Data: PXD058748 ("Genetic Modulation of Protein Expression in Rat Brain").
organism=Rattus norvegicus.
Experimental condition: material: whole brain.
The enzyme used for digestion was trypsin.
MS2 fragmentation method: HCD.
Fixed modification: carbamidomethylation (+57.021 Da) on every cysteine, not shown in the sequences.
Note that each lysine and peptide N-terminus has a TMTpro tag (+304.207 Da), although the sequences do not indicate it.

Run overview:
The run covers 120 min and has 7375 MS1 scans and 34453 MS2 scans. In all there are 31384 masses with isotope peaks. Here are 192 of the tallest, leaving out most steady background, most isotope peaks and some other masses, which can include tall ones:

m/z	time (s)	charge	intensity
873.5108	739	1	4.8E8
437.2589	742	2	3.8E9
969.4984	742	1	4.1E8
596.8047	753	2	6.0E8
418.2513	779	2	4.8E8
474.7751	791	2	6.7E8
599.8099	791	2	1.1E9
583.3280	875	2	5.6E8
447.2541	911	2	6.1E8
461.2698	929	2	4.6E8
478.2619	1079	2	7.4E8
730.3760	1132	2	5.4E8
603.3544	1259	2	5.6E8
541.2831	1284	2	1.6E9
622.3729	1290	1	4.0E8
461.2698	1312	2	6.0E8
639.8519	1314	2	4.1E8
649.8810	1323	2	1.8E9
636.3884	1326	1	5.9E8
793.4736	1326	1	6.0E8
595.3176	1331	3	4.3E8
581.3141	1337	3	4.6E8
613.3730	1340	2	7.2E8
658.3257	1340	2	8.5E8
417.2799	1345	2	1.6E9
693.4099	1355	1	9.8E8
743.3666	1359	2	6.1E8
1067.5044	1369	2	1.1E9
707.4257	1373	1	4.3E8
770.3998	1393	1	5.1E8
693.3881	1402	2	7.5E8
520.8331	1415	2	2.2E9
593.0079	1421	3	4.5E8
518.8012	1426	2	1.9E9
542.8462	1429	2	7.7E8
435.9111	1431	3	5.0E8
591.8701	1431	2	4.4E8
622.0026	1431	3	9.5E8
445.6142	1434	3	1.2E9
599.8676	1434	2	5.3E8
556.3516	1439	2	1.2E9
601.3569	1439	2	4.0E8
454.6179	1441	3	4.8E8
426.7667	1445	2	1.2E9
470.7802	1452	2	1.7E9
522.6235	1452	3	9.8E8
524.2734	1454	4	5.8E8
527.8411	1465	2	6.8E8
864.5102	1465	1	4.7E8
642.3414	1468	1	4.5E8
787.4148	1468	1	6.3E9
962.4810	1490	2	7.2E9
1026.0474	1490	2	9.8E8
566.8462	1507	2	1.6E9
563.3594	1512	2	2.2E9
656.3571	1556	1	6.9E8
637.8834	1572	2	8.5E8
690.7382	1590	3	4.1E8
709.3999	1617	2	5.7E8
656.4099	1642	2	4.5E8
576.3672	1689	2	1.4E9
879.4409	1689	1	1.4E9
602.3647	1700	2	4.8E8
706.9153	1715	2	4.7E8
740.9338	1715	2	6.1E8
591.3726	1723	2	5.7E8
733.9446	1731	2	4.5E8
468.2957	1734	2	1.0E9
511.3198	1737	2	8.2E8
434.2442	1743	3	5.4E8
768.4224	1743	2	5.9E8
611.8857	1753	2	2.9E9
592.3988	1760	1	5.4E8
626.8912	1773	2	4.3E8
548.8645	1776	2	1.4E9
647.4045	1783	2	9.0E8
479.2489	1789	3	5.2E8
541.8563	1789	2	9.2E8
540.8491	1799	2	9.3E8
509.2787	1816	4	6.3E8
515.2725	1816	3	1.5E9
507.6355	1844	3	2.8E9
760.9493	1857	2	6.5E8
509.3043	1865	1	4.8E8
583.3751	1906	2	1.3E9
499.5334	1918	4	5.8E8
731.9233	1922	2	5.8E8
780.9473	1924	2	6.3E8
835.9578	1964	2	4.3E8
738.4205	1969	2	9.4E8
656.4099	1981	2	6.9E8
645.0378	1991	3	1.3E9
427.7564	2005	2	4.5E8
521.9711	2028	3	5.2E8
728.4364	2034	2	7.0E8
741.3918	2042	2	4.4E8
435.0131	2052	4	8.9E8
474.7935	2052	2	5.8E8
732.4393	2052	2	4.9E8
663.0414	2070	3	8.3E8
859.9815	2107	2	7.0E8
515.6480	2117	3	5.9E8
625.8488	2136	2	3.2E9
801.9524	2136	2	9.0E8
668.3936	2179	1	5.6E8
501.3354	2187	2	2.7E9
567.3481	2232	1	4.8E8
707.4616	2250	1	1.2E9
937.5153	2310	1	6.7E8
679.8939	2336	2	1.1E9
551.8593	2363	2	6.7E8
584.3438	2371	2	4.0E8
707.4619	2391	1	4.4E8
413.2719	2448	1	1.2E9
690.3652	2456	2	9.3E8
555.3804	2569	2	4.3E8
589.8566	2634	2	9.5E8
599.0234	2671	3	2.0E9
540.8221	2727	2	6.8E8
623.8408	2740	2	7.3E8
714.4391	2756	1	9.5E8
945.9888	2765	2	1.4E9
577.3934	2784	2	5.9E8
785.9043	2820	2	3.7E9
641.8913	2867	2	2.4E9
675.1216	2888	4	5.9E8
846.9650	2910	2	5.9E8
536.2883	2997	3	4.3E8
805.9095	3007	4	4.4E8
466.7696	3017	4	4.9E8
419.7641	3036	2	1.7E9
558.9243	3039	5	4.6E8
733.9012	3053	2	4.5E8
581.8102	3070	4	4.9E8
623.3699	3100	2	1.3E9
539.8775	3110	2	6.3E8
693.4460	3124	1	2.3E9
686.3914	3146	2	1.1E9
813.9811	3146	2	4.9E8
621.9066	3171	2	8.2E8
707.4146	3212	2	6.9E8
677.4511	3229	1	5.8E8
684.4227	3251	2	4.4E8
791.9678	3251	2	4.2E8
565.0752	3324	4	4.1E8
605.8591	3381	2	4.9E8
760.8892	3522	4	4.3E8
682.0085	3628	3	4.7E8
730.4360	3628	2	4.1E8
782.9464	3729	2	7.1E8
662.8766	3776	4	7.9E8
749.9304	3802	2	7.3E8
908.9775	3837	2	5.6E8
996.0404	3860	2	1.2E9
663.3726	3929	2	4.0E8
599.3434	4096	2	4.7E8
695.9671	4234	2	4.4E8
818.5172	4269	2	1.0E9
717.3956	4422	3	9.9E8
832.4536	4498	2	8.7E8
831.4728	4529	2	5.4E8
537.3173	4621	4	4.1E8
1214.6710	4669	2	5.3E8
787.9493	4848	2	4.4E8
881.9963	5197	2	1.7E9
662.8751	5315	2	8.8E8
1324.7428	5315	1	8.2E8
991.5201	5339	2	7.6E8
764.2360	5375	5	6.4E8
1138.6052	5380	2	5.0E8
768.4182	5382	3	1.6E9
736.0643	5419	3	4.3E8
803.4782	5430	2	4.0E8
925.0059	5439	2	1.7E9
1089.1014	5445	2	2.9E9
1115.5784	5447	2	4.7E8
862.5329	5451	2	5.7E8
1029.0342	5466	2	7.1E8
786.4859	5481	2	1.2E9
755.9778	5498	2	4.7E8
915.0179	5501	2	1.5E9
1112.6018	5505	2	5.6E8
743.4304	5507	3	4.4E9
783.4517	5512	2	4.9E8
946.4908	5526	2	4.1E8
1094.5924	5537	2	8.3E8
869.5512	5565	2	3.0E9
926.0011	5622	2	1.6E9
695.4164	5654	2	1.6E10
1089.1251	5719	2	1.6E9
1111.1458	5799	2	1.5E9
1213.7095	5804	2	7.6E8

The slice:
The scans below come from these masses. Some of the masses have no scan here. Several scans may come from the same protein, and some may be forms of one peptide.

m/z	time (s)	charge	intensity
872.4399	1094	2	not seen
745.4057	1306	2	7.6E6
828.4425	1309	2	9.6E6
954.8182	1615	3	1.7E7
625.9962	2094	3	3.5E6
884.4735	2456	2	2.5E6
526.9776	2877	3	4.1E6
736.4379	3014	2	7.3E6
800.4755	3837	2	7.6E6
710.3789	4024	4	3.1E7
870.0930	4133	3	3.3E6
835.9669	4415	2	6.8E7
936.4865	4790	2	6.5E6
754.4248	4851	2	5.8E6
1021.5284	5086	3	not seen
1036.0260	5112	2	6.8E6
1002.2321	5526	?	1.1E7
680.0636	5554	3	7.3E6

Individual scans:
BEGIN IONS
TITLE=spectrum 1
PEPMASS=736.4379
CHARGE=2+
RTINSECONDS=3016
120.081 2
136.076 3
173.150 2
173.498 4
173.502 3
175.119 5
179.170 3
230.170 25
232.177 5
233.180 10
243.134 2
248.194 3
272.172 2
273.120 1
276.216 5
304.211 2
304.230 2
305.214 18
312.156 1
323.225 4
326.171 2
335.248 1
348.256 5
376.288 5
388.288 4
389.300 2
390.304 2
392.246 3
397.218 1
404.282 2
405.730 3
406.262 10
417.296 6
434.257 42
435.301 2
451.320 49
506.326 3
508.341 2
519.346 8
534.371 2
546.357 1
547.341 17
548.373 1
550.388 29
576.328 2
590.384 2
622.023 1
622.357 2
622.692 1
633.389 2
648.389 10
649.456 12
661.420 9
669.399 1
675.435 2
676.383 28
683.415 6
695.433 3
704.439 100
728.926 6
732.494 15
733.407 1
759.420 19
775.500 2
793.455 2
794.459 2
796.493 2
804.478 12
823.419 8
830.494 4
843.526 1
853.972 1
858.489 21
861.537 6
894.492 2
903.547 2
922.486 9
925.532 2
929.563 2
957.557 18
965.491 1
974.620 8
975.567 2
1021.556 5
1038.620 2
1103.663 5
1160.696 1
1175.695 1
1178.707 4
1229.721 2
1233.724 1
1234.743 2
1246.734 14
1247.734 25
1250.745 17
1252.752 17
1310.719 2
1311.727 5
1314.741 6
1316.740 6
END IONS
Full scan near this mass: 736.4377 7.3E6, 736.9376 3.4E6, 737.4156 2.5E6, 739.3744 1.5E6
Peptide: ELEM(+15.99)VVK [almost certain, 99%]
Source protein: Ephexin-1 (Ngef, Q5BKC9)
Interpreted peaks: y1 +K = 451.320; y2 +V = 550.388; y3 +V = 649.456; y4 +M(+15.99) = 796.493; y5 +E = 925.532; y6 +L = 1038.620; b1 +E = 434.257; b2 +L = 547.341; b3 +E = 676.383; b4 +M(+15.99) = 823.419; b5 +V = 922.486; b6 +V = 1021.556; y4-CH4SO = 732.494; y5-CH4SO = 861.537; y6-CH4SO = 974.620; b4-CH4SO = 759.420; b5-CH4SO = 858.489; b6-CH4SO = 957.557; a1 = 406.262; a2 = 519.346; a3 = 648.389; a5 = 894.492; precursor-CH4SO(2+) = 704.439; whole tag = 305.214

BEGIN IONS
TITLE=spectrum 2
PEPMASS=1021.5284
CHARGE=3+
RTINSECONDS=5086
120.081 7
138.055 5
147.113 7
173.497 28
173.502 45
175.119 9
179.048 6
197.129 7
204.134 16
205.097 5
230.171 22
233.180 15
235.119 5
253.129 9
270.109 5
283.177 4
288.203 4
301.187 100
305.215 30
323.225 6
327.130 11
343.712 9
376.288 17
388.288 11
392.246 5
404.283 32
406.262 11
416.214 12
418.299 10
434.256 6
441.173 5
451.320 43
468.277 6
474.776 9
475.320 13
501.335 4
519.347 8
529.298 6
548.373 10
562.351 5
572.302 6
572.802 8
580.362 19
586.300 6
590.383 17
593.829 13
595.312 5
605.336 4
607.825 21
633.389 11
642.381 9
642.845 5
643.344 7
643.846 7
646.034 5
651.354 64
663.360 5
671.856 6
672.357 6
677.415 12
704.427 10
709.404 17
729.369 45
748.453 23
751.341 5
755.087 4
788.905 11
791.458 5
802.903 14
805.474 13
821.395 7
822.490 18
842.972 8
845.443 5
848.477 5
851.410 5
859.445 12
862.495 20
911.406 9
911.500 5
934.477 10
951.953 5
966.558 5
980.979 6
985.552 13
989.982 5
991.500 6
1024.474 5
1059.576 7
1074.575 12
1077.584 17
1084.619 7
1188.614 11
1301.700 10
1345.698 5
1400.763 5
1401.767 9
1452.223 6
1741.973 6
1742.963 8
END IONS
Peptide: VAGTASGTQHAGDFICTVYLEEK [almost certain, 99%]
Source protein: Arf-GAP with Rho-GAP domain, ANK repeat and PH domain-containing protein 1 (Arap1, A0A8I6AQA1)
Interpreted peaks: y1 +K = 451.320; y2 +E = 580.362; y3 +E = 709.404; y4 +L = 822.490; y5 +Y = 985.552; y6 +V = 1084.619; y8 +CT = 1345.698; b1 +V = 404.283; b2 +A = 475.320; b4 +GT = 633.389; b5 +A = 704.427; b6 +S = 791.458; b7 +G = 848.477; b9 +TQ = 1077.584; b10(2+) +H = 607.825; b11(2+) +A = 643.344; b12(2+) +G = 671.856; b13(2+) +D = 729.369; b14(2+) +F = 802.903; b15(2+) +I = 859.445; b17(2+) +CT = 989.982; y2-H2O = 562.351; b9-H2O = 1059.576; b17-H2O(2+) = 980.979; a1 = 376.288; immonium F = 120.081; whole tag = 305.215; b11(2+) M+1 = 643.846; b12(2+) M+1 = 672.357

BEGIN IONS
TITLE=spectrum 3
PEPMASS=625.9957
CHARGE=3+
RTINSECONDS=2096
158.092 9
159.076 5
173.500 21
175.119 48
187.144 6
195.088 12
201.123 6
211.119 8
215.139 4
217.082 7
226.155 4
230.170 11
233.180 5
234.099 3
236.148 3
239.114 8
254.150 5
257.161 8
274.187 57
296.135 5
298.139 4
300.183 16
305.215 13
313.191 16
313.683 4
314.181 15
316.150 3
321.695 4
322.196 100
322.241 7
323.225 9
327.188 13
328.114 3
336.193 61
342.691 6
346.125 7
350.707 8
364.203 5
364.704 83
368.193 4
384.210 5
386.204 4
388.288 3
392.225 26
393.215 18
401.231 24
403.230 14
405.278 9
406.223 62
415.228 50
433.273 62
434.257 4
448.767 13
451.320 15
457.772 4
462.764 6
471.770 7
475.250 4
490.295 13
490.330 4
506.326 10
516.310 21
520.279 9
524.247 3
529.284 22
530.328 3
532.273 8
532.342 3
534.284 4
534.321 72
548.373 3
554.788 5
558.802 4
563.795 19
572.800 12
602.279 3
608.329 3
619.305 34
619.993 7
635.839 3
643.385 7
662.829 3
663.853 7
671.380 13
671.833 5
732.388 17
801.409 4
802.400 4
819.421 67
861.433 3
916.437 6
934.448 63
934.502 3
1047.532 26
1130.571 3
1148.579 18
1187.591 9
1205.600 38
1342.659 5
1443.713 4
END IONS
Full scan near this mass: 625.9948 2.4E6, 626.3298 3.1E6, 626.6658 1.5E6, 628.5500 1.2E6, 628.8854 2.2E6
Peptide: QTHGTIDSLSEEVR [almost certain, 99%]
Source protein: A-kinase anchoring protein 9 (Akap9, A0A0G2K548)
Interpreted peaks: y1 +R = 175.119; y2 +V = 274.187; y3 +E = 403.230; y4 +E = 532.273; y5 +S = 619.305; y6 +L = 732.388; y7 +S = 819.421; y8 +D = 934.448; y9 +I = 1047.532; y10 +T = 1148.579; y11 +G = 1205.600; y12 +H = 1342.659; y12(2+) = 671.833; y13 +T = 1443.713; b1 +Q = 433.273; b2 +T = 534.321; b3 +H = 671.380; b3(2+) = 336.193; b4(2+) +G = 364.704; b5(2+) +T = 415.228; b6(2+) +I = 471.770; b7(2+) +D = 529.284; b8(2+) +S = 572.800; y1-NH3 = 158.092; y2-NH3 = 257.161; y3-NH3 = 386.204; y5-NH3 = 602.279; y7-H2O = 801.409; y7-NH3 = 802.400; y8-H2O = 916.437; y10-H2O = 1130.571; y11-H2O = 1187.591; y12-H2O(2+) = 662.829; b2-H2O = 516.310; b3-H2O(2+) = 327.188; b5-H2O(2+) = 406.223; b6-H2O(2+) = 462.764; b7-H2O(2+) = 520.279; b8-H2O(2+) = 563.795; b10-H2O(2+) = 663.853; a1 = 405.278; a2 = 506.326; a3 = 643.385; precursor-H2O(3+) = 619.993; GT internal = 159.076; TI-CO internal = 187.144; HG internal = 195.088; SL internal = 201.123; TH-CO internal = 211.119; TI internal = 215.139; SE internal = 217.082; TH internal = 239.114; THG internal = 296.135; IDS-H2O internal = 298.139; IDS internal = 316.150; SEE-H2O internal = 328.114; SEE internal = 346.125; whole tag = 305.215

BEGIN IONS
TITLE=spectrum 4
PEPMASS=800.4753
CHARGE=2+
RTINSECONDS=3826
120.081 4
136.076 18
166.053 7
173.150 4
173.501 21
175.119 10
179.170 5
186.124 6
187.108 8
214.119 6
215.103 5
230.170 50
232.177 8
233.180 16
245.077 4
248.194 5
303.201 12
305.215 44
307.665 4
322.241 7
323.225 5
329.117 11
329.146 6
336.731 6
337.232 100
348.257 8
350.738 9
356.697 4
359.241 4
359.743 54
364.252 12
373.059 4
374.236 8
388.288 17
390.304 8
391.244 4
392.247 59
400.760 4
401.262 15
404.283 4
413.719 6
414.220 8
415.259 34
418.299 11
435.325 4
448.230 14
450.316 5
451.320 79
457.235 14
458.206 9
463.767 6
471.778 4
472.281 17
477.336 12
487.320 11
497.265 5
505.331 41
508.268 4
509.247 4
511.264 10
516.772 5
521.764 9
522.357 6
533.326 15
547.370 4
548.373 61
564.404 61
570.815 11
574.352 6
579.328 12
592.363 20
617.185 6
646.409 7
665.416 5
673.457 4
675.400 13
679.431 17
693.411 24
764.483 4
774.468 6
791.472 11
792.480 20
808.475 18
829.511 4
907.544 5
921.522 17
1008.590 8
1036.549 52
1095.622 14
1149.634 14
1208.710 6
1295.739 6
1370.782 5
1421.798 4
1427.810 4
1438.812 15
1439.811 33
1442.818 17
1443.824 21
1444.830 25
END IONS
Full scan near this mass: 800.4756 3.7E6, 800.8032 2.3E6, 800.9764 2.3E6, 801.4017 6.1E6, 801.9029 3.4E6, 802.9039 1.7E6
Peptide: SLSTVEDLK [almost certain, 99%]
Source protein: A-kinase anchoring protein 9 (Akap9, A0A0G2K548)
Interpreted peaks: y1 +K = 451.320; y2 +L = 564.404; y3 +D = 679.431; y4 +E = 808.475; y5 +V = 907.544; y6 +T = 1008.590; y7 +S = 1095.622; y8 +L = 1208.710; b1 +S = 392.247; b2 +L = 505.331; b3 +S = 592.363; b4 +T = 693.411; b5 +V = 792.480; b6 +E = 921.522; b7 +D = 1036.549; b8 +L = 1149.634; b2-H2O = 487.320; b3-H2O = 574.352; b4-H2O = 675.400; b5-H2O = 774.468; a1 = 364.252; a2 = 477.336; a4 = 665.416; a5 = 764.483; precursor-H2O(2+) = 791.472; whole tag = 305.215

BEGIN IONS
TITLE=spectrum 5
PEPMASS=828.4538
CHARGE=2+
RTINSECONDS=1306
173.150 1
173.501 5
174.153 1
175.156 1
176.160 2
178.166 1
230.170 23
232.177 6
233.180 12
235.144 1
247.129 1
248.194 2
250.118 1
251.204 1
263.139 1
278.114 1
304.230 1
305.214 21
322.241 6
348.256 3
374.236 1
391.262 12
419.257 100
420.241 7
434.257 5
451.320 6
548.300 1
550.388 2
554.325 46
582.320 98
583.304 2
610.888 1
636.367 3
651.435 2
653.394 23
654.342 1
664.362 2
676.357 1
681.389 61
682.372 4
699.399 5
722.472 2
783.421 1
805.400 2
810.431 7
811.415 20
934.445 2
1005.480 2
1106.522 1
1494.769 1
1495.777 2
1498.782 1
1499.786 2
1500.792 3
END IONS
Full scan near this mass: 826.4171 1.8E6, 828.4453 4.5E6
Peptide: ENQEEATVK [highly likely, 90%]
Source protein: Histidine-rich calcium binding protein (Hrc, Q80W59)
Interpreted peaks: y1 +K = 451.320; y2 +V = 550.388; y3 +T = 651.435; y4 +A = 722.472; b1 +E = 434.257; b2 +N = 548.300; b3 +Q = 676.357; b4 +E = 805.400; b5 +E = 934.445; b6 +A = 1005.480; b7 +T = 1106.522; whole tag = 305.214

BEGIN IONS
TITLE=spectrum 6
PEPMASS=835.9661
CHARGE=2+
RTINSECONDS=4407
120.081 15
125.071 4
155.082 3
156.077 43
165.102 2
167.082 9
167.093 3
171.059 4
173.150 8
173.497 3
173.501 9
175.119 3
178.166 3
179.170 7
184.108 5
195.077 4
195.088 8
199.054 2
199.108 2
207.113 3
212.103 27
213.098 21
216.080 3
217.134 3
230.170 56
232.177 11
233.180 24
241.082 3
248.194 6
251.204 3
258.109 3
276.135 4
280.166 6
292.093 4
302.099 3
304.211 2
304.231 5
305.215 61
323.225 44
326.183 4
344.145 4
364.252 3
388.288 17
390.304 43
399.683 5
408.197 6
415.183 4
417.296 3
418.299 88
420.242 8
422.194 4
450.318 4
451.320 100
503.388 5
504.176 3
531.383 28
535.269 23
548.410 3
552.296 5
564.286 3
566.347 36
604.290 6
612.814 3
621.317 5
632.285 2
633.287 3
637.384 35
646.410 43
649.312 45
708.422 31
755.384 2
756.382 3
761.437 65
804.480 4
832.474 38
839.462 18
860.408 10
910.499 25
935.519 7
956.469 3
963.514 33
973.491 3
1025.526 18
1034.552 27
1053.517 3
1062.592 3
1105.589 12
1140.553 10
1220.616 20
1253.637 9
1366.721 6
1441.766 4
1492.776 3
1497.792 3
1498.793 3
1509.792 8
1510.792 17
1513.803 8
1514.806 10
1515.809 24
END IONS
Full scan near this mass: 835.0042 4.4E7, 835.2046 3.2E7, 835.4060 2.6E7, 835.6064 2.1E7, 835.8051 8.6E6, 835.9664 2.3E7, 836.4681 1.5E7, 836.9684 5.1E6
Peptide: LLDDAMAADK [almost certain, 99%]
Source protein: Glyoxalase domain-containing protein 4 (Glod4, Q5I0D1)
Interpreted peaks: y1 +K = 451.320; y2 +D = 566.347; y3 +A = 637.384; y4 +A = 708.422; y5 +M = 839.462; y6 +A = 910.499; y7 +D = 1025.526; y8 +D = 1140.553; y9 +L = 1253.637; b1 +L = 418.299; b2 +L = 531.383; b3 +D = 646.410; b4 +D = 761.437; b5 +A = 832.474; b6 +M = 963.514; b7 +A = 1034.552; b8 +A = 1105.589; b9 +D = 1220.616; a1 = 390.304; a2 = 503.388; a5 = 804.480; a6 = 935.519; AAD internal = 258.109; DDA internal = 302.099; LDD internal = 344.145; LDDA internal = 415.183; whole tag = 305.215

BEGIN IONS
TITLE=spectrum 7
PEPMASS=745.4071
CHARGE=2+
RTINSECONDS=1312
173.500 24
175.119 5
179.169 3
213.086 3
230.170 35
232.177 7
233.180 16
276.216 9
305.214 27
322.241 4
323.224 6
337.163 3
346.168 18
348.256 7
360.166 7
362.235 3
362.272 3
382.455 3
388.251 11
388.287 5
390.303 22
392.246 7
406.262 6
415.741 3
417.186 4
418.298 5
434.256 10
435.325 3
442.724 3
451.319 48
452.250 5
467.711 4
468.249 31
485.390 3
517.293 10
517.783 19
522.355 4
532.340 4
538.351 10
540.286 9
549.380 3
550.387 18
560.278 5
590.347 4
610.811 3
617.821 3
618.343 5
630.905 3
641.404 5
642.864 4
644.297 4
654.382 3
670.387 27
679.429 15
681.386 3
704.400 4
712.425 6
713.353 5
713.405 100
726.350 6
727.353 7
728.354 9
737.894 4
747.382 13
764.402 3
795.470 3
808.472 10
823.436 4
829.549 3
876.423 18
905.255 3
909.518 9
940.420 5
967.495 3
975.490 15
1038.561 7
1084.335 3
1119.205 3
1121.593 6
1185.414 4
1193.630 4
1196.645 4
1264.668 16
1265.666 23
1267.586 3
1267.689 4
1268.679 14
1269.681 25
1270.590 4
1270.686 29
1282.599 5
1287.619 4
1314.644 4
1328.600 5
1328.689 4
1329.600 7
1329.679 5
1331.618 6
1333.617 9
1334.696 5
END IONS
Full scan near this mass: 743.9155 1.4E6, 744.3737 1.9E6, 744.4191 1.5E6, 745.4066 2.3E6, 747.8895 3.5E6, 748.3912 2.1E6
Peptide: M(+15.99)ETEEVK [highly likely, 90%]
Source protein: High mobility group nucleosome-binding domain-containing protein 5 (Hmgn5, B4F777)
Interpreted peaks: y1 +K = 451.319; y2 +V = 550.387; y3 +E = 679.429; y4 +E = 808.472; y5 +T = 909.518; y6 +E = 1038.561; b1 +M(+15.99) = 452.250; b5 = 940.420; b2-CH4SO = 517.293; b3-CH4SO = 618.343; b4-CH4SO = 747.382; b5-CH4SO = 876.423; b6-CH4SO = 975.490; precursor-CH4SO(2+) = 713.405; whole tag = 305.214

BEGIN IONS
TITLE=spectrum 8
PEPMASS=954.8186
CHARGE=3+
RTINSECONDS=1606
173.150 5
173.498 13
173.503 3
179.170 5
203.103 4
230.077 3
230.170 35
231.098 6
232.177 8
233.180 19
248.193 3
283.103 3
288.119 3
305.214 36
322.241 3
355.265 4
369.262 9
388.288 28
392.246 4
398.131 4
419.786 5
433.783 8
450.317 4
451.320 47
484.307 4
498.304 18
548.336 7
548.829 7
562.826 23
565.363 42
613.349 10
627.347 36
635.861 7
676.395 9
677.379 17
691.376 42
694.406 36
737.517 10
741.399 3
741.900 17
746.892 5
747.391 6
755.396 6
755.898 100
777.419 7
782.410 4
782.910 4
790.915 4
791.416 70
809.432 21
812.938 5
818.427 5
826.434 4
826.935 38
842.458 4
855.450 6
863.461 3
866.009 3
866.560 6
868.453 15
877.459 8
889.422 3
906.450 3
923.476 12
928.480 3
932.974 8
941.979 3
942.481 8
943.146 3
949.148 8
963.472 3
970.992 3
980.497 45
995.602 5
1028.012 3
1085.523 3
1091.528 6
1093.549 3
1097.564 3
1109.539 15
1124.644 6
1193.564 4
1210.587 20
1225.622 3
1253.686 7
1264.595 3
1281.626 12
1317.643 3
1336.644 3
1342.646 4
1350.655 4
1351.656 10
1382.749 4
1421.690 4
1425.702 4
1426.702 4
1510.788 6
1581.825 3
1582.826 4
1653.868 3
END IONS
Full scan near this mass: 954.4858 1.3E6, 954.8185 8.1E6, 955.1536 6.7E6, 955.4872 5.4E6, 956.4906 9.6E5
Peptide: KEEEEQEAATEGNDENK [almost certain, 99%]
Source protein: High mobility group nucleosome-binding domain-containing protein 5 (Hmgn5, B4F777)
Interpreted peaks: y1 +K = 451.320; y2 +N = 565.363; y3 +E = 694.406; y4 +D = 809.432; y5 +N = 923.476; y6 +G = 980.497; y7 +E = 1109.539; y8 +T = 1210.587; y9 +A = 1281.626; b1 +K = 737.517; b1(2+) = 369.262; b2 +E = 866.560; b2(2+) = 433.783; b3 +E = 995.602; b3(2+) = 498.304; b4 +E = 1124.644; b4(2+) = 562.826; b5 +E = 1253.686; b5(2+) = 627.347; b6(2+) +Q = 691.376; b7 +E = 1510.788; b7(2+) = 755.898; b8 +A = 1581.825; b8(2+) = 791.416; b9(2+) +A = 826.935; b10(2+) +T = 877.459; b11(2+) +E = 941.979; y2-NH3 = 548.336; y3-H2O = 676.395; y3-NH3 = 677.379; y5-NH3 = 906.450; y6-NH3 = 963.472; y7-H2O = 1091.528; y8-NH3 = 1193.564; y9-NH3 = 1264.595; b7-H2O(2+) = 746.892; b7-NH3(2+) = 747.391; b8-H2O(2+) = 782.410; b8-NH3(2+) = 782.910; b9-NH3(2+) = 818.427; b10-H2O(2+) = 868.453; b11-H2O(2+) = 932.974; precursor-NH3(3+) = 949.148; TE-CO internal = 203.103; ND internal = 230.077; TE internal = 231.098; TEG internal = 288.119; whole tag = 305.214; b8 M+1 = 1582.826

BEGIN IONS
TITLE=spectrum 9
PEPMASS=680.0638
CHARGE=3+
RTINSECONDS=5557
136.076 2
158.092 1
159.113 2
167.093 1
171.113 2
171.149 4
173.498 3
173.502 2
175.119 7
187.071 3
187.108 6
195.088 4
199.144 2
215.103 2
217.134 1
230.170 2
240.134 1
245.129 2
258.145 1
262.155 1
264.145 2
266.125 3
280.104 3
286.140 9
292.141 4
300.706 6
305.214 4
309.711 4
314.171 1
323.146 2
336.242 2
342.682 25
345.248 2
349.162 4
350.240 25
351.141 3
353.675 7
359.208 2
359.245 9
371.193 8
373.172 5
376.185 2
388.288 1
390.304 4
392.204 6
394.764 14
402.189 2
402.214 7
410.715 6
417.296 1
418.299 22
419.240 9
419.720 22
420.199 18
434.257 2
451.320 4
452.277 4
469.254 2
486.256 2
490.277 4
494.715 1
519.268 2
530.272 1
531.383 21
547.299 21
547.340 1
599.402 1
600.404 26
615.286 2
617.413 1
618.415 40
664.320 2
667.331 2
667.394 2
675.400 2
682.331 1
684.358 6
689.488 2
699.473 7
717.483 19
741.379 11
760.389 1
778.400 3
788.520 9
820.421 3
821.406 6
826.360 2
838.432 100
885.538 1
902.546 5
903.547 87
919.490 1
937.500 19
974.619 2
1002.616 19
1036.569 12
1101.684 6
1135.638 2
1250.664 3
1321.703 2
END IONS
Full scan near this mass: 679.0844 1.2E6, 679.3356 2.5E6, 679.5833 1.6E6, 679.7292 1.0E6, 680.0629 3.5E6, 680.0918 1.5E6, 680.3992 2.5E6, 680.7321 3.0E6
Peptide: ILSVADVVVPGHGAPFR [almost certain, 99%]
Source protein: Metallo-beta-lactamase domain-containing protein 1 (Mblac1, Q6AYD1)
Interpreted peaks: y1 +R = 175.119; y3 +PF = 419.240; y4 +A = 490.277; y5 +G = 547.299; y6 +H = 684.358; y6(2+) = 342.682; y7 +G = 741.379; y7(2+) = 371.193; y8 +P = 838.432; y8(2+) = 419.720; y9 +V = 937.500; y9(2+) = 469.254; y10 +V = 1036.569; y11 +V = 1135.638; y12 +D = 1250.664; y13 +A = 1321.703; b1 +I = 418.299; b2 +L = 531.383; b3 +S = 618.415; b4 +V = 717.483; b5 +A = 788.520; b6 +D = 903.547; b7 +V = 1002.616; b8 +V = 1101.684; y1-NH3 = 158.092; y3-NH3 = 402.214; y5-NH3 = 530.272; y6-NH3 = 667.331; y8-NH3 = 821.406; b3-H2O = 600.404; b4-H2O = 699.473; b6-H2O = 885.538; a1 = 390.304; a4 = 689.488; a7 = 974.619; SV-CO internal = 159.113; GH-CO internal = 167.093; VA internal = 171.113; VV-CO internal = 171.149; AD internal = 187.071; SV internal = 187.108; GH internal = 195.088; VV internal = 199.144; DV internal = 215.103; PF-CO internal = 217.134; SVA-H2O internal = 240.134; PF internal = 245.129; SVA internal = 258.145; HGA internal = 266.125; VAD internal = 286.140; PGH internal = 292.141; DVV internal = 314.171; GHGA internal = 323.146; PGHG internal = 349.162; SVAD internal = 373.172; PGHGA internal = 420.199; whole tag = 305.214

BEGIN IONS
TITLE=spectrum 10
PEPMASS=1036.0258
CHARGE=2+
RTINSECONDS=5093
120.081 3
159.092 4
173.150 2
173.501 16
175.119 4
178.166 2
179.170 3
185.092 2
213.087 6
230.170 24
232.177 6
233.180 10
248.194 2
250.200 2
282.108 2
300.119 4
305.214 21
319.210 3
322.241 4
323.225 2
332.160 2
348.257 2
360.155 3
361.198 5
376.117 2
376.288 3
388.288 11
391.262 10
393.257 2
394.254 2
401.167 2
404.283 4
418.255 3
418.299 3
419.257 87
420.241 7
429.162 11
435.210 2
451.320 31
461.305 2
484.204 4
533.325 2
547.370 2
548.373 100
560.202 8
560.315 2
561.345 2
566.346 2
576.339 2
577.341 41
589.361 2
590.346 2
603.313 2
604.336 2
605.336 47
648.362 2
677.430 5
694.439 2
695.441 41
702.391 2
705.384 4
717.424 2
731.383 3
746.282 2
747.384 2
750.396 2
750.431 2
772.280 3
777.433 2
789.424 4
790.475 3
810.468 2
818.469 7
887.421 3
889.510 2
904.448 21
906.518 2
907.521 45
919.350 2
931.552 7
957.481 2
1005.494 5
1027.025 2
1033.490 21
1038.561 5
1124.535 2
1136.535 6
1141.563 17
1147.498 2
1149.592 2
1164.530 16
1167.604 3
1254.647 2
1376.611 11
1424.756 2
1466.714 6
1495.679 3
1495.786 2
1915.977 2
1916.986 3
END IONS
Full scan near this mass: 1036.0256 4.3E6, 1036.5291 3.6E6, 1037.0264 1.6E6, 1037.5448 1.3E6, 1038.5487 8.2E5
Peptide: NWPSDEMPDFPK [almost certain, 99%]
Source protein: Rho GTPase activating protein 1 (Arhgap1, A0A0G2JYR5)
Interpreted peaks: y1 +K = 451.320; y2 +P = 548.373; y3 +F = 695.441; y4 +D = 810.468; y5 +P = 907.521; y6 +M = 1038.561; y7 +E = 1167.604; y10 +PSD = 1466.714; b1 +N = 419.257; b2 +W = 605.336; b3 +P = 702.391; b4 +S = 789.424; b5 +D = 904.448; b6 +E = 1033.490; b7 +M = 1164.530; b9 +PD = 1376.611; y3-H2O = 677.430; y5-H2O = 889.510; y7-H2O = 1149.592; b5-NH3 = 887.421; b7-NH3 = 1147.498; a1 = 391.262; a2 = 577.341; a6 = 1005.494; a7 = 1136.535; precursor-H2O(2+) = 1027.025; PS internal = 185.092; PD internal = 213.087; PSD-H2O internal = 282.108; PSD internal = 300.119; PDF internal = 360.155; DEM internal = 376.117; PSDE internal = 429.162; PSDEM internal = 560.202; immonium F = 120.081; immonium W = 159.092; whole tag = 305.214

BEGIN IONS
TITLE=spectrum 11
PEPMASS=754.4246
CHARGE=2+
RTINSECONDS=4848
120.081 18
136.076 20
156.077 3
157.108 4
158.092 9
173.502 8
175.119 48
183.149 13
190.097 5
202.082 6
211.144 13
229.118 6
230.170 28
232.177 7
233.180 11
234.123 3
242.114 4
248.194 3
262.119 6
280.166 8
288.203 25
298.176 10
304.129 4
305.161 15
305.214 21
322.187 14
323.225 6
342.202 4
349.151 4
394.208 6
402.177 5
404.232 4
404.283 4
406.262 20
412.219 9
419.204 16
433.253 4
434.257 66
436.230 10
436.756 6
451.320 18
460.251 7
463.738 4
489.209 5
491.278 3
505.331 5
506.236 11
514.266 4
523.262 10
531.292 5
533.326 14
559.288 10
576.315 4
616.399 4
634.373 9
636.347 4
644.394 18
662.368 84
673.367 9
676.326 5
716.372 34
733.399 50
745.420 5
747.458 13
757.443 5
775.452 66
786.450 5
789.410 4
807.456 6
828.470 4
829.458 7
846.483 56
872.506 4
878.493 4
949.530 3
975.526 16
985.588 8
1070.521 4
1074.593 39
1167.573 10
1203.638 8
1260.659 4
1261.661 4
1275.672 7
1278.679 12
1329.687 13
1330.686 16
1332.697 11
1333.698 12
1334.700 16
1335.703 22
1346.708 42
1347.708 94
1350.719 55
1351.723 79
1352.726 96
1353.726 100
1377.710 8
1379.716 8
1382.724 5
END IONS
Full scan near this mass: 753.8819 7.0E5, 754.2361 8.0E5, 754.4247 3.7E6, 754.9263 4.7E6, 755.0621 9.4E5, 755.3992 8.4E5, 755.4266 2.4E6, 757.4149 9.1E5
Peptide: EVELPLSNFR [almost certain, 99%]
Source protein: E3 ubiquitin-protein ligase (Hectd1, D3ZLS5)
Interpreted peaks: y1 +R = 175.119; y2 +F = 322.187; y3 +N = 436.230; y4 +S = 523.262; y5 +L = 636.347; y6 +P = 733.399; y7 +L = 846.483; y8 +E = 975.526; y9 +V = 1074.593; b1 +E = 434.257; b2 +V = 533.326; b3 +E = 662.368; b4 +L = 775.452; b5 +P = 872.506; b6 +L = 985.588; y1-H2O = 157.108; y1-NH3 = 158.092; y2-NH3 = 305.161; y3-NH3 = 419.204; y4-NH3 = 506.236; y6-NH3 = 716.372; y7-H2O = 828.470; y7-NH3 = 829.458; b4-H2O = 757.443; a1 = 406.262; a2 = 505.331; a3 = 634.373; a4 = 747.458; precursor-H2O(2+) = 745.420; PLS-H2O internal = 280.166; PLS internal = 298.176; VEL internal = 342.202; SNF internal = 349.151; PLSN internal = 412.219; PLSNF internal = 559.288; immonium F = 120.081; whole tag = 305.214

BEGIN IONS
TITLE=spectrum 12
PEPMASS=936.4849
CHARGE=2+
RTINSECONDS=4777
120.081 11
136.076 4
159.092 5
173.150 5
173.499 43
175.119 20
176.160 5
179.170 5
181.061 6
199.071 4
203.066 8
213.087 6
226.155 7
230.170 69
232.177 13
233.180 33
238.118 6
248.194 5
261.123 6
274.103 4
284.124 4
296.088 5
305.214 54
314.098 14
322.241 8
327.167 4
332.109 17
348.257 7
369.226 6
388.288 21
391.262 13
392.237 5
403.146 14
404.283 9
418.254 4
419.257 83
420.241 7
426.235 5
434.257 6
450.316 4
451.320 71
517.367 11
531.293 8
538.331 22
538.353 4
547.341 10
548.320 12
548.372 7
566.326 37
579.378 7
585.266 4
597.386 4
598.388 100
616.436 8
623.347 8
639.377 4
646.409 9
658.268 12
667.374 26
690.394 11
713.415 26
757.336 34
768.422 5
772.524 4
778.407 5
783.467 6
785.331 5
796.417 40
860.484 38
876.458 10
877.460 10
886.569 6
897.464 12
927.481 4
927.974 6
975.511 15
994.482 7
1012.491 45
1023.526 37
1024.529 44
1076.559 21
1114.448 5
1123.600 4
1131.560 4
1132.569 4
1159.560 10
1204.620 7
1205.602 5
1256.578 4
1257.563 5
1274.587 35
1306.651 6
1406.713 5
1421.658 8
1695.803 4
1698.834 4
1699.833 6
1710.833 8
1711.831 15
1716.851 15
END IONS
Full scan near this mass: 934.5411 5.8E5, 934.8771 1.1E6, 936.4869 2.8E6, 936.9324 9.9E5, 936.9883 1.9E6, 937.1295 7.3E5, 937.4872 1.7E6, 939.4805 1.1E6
Peptide: NFTETDFDFK [almost certain, 99%]
Source protein: Dedicator of cyto-kinesis 3 (Dock3, F1M4N6)
Interpreted peaks: y1 +K = 451.320; y2 +F = 598.388; y3 +D = 713.415; y4 +F = 860.484; y5 +D = 975.511; y6 +T = 1076.559; y7 +E = 1205.602; y8 +T = 1306.651; b1 +N = 419.257; b2 +F = 566.326; b3 +T = 667.374; b4 +E = 796.417; b5 +T = 897.464; b6 +D = 1012.491; b7 +F = 1159.560; b8 +D = 1274.587; b9 +F = 1421.658; b2-H2O = 548.320; b4-H2O = 778.407; b6-H2O = 994.482; b8-H2O = 1256.578; b8-NH3 = 1257.563; a1 = 391.262; a2 = 538.331; a3 = 639.377; a4 = 768.422; a7 = 1131.560; precursor-H2O(2+) = 927.481; precursor-NH3(2+) = 927.974; immonium F = 120.081; whole tag = 305.214; a7 M+1 = 1132.569

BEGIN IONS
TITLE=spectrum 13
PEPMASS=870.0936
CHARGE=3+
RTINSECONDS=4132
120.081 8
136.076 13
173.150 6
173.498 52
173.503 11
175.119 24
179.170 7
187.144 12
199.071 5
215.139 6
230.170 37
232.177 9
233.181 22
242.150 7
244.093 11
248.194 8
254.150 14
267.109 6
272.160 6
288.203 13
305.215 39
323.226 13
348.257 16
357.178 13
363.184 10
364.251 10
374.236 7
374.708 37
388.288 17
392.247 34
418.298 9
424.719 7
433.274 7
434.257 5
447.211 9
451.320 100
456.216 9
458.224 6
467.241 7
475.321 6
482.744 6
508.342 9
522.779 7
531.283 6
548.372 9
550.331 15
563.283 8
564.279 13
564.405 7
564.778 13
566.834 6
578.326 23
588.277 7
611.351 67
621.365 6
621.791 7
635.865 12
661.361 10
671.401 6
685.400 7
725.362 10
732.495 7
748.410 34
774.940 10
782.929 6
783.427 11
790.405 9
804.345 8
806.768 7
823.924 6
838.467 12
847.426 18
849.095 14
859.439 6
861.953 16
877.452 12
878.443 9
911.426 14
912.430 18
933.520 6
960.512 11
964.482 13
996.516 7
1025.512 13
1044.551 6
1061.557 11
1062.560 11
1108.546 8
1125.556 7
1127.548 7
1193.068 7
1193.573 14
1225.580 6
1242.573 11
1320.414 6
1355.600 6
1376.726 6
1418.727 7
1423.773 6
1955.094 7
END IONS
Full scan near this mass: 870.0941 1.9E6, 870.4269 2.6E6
Peptide: SWM(+15.99)EGLTLQDYSEHCK [almost certain, 99%]
Source protein: Proteasome (Prosome, macropain) 26S subunit, non-ATPase, 14 (Psmd14, A0A0G2JZJ1)
Interpreted peaks: y1 +K = 451.320; y2 +C = 611.351; y3 +H = 748.410; y3(2+) = 374.708; y4 +E = 877.452; y5 +S = 964.482; y5(2+) = 482.744; y6 +Y = 1127.548; y6(2+) = 564.279; y7 +D = 1242.573; y7(2+) = 621.791; b1 +S = 392.247; b2 +W = 578.326; b3 +M(+15.99) = 725.362; b5 +EG = 911.426; b7 +LT = 1125.556; y4-H2O = 859.439; b3-CH4SO = 661.361; b4-CH4SO = 790.405; b5-CH4SO = 847.426; b6-CH4SO = 960.512; b7-CH4SO = 1061.557; a1 = 364.251; a2 = 550.331; GLT-H2O internal = 254.150; GLT internal = 272.160; LQD internal = 357.178; TLQD internal = 458.224; immonium Y = 136.076; whole tag = 305.215; y6(2+) M+1 = 564.778; b7-CH4SO M+1 = 1062.560

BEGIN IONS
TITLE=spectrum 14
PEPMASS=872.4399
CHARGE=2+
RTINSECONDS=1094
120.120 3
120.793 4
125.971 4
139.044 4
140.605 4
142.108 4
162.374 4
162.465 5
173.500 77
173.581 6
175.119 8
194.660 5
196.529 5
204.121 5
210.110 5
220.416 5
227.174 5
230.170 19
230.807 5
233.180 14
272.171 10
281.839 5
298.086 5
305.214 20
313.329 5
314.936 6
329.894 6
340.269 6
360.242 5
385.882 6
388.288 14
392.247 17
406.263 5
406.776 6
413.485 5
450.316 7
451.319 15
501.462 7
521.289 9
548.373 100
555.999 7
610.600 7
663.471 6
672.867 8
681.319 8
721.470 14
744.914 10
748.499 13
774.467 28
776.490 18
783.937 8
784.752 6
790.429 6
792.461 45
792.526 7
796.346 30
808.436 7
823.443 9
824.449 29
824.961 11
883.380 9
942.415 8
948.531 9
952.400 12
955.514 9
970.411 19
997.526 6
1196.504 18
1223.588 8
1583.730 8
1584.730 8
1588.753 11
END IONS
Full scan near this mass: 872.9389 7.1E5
Peptide: SECDSSPEPK [almost certain, 99%]
Source protein: Serine/arginine repetitive matrix 2 (Srrm2, A0A8I6A2Y2)
Interpreted peaks: y1 +K = 451.319; y2 +P = 548.373; y4 +PE = 774.467; y6 +SS = 948.531; y8 +CD = 1223.588; b1 +S = 392.247; b2 +E = 521.289; b3 +C = 681.319; b4 +D = 796.346; b5 +S = 883.380; b6 +S = 970.411; b8 +PE = 1196.504; b6-H2O = 952.400; a6 = 942.415; whole tag = 305.214

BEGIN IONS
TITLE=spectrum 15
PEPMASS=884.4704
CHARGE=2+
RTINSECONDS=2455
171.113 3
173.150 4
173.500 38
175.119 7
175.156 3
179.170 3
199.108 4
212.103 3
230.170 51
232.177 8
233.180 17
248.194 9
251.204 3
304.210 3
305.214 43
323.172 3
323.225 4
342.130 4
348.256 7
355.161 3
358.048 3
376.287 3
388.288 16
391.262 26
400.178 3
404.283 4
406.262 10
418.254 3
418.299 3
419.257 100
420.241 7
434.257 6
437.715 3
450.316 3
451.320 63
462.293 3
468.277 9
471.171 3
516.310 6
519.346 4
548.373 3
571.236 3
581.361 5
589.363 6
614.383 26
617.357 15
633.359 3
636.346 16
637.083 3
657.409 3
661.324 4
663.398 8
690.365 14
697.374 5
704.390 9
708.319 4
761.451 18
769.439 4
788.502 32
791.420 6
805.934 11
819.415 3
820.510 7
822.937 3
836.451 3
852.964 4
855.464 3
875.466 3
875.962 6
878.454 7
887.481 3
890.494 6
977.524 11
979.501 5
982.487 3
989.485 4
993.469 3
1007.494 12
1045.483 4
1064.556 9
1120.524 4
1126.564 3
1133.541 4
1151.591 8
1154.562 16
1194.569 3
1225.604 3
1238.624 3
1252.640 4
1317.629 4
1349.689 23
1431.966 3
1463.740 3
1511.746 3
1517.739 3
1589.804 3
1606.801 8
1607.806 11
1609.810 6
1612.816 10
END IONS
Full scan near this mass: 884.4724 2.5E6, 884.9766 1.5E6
Peptide: NPTSSSEFYK [almost certain, 99%]
Source protein: Angiomotin (Amot, A0A0G2JX94)
Interpreted peaks: y1 +K = 451.320; y2 +Y = 614.383; y3 +F = 761.451; y4 +E = 890.494; y5 +S = 977.524; y6 +S = 1064.556; y7 +S = 1151.591; y8 +T = 1252.640; y9 +P = 1349.689; b1 +N = 419.257; b2 +P = 516.310; b3 +T = 617.357; b4 +S = 704.390; b5 +S = 791.420; b6 +S = 878.454; b7 +E = 1007.494; b8 +F = 1154.562; b9 +Y = 1317.629; b7-H2O = 989.485; a1 = 391.262; a3 = 589.363; a7 = 979.501; a8 = 1126.564; precursor-H2O(2+) = 875.466; precursor-NH3(2+) = 875.962; PT-CO internal = 171.113; PT internal = 199.108; whole tag = 305.214

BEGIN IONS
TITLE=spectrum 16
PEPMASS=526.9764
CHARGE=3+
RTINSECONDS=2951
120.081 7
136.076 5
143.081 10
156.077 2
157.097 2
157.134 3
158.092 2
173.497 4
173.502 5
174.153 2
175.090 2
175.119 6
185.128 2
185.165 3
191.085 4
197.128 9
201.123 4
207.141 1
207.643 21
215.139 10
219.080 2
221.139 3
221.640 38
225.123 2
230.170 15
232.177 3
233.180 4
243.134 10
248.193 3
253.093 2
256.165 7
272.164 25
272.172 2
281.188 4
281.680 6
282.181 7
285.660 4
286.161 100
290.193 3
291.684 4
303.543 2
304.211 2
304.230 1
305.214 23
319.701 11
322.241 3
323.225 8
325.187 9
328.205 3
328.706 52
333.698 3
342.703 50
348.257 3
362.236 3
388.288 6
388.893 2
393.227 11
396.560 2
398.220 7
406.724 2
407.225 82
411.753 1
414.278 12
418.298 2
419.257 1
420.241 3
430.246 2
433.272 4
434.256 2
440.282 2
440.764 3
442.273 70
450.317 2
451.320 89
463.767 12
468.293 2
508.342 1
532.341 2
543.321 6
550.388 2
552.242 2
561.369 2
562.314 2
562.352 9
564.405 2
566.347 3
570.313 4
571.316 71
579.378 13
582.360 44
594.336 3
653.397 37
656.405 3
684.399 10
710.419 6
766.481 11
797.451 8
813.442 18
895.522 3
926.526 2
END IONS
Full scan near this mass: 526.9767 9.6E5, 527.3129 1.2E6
Peptide: HEIELAMK [almost certain, 99%]
Source protein: RUN and FYVE domain containing 2 (Rufy2, A0A0G2K4D6)
Interpreted peaks: y1 +K = 451.320; y2 +M = 582.360; y2(2+) = 291.684; y3 +A = 653.397; y4 +L = 766.481; y5 +E = 895.522; b1 +H = 442.273; b1(2+) = 221.640; b2 +E = 571.316; b2(2+) = 286.161; b3 +I = 684.399; b3(2+) = 342.703; b4 +E = 813.442; b4(2+) = 407.225; b5 +L = 926.526; b5(2+) = 463.767; b3-H2O(2+) = 333.698; b4-H2O(2+) = 398.220; a1 = 414.278; a2 = 543.321; a3 = 656.405; LA-CO internal = 157.134; LA internal = 185.128; EI-CO internal = 215.139; EI-H2O internal = 225.123; EI internal = 243.134; whole tag = 305.214

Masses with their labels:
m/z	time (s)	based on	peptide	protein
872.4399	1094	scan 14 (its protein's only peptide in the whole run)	SECDSSPEPK	Srrm2 (rests on one peptide)
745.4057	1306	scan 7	M(+15.99)ETEEVK	Hmgn5
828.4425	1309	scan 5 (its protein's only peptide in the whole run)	ENQEEATVK	Hrc (rests on one peptide)
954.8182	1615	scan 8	KEEEEQEAATEGNDENK	Hmgn5
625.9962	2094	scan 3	QTHGTIDSLSEEVR	Akap9
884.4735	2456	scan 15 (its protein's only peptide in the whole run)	NPTSSSEFYK	Amot (rests on one peptide)
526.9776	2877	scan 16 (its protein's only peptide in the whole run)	HEIELAMK	Rufy2 (rests on one peptide)
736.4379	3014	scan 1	ELEM(+15.99)VVK	Ngef
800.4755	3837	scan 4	SLSTVEDLK	Akap9
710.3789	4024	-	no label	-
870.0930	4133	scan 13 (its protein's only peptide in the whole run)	SWM(+15.99)EGLTLQDYSEHCK	Psmd14 (rests on one peptide)
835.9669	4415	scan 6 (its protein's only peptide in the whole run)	LLDDAMAADK	Glod4 (rests on one peptide)
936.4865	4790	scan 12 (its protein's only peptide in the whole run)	NFTETDFDFK	Dock3 (rests on one peptide)
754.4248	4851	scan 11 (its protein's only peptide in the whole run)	EVELPLSNFR	Hectd1 (rests on one peptide)
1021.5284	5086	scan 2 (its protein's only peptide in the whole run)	VAGTASGTQHAGDFICTVYLEEK	Arap1 (rests on one peptide)
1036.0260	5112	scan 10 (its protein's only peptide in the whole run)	NWPSDEMPDFPK	Arhgap1 (rests on one peptide)
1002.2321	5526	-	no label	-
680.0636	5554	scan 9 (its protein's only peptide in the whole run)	ILSVADVVVPGHGAPFR	Mblac1 (rests on one peptide)

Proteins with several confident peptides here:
- Scans 3 and 4: 2 peptides of A-kinase anchoring protein 9 (Akap9, A0A0G2K548). These scans cover residues 544-552 and 943-956 of its 3847 residues.
- Scans 7 and 8: 2 peptides of High mobility group nucleosome-binding domain-containing protein 5 (Hmgn5, B4F777). These scans cover residues 92-98 and 388-404 of its 429 residues.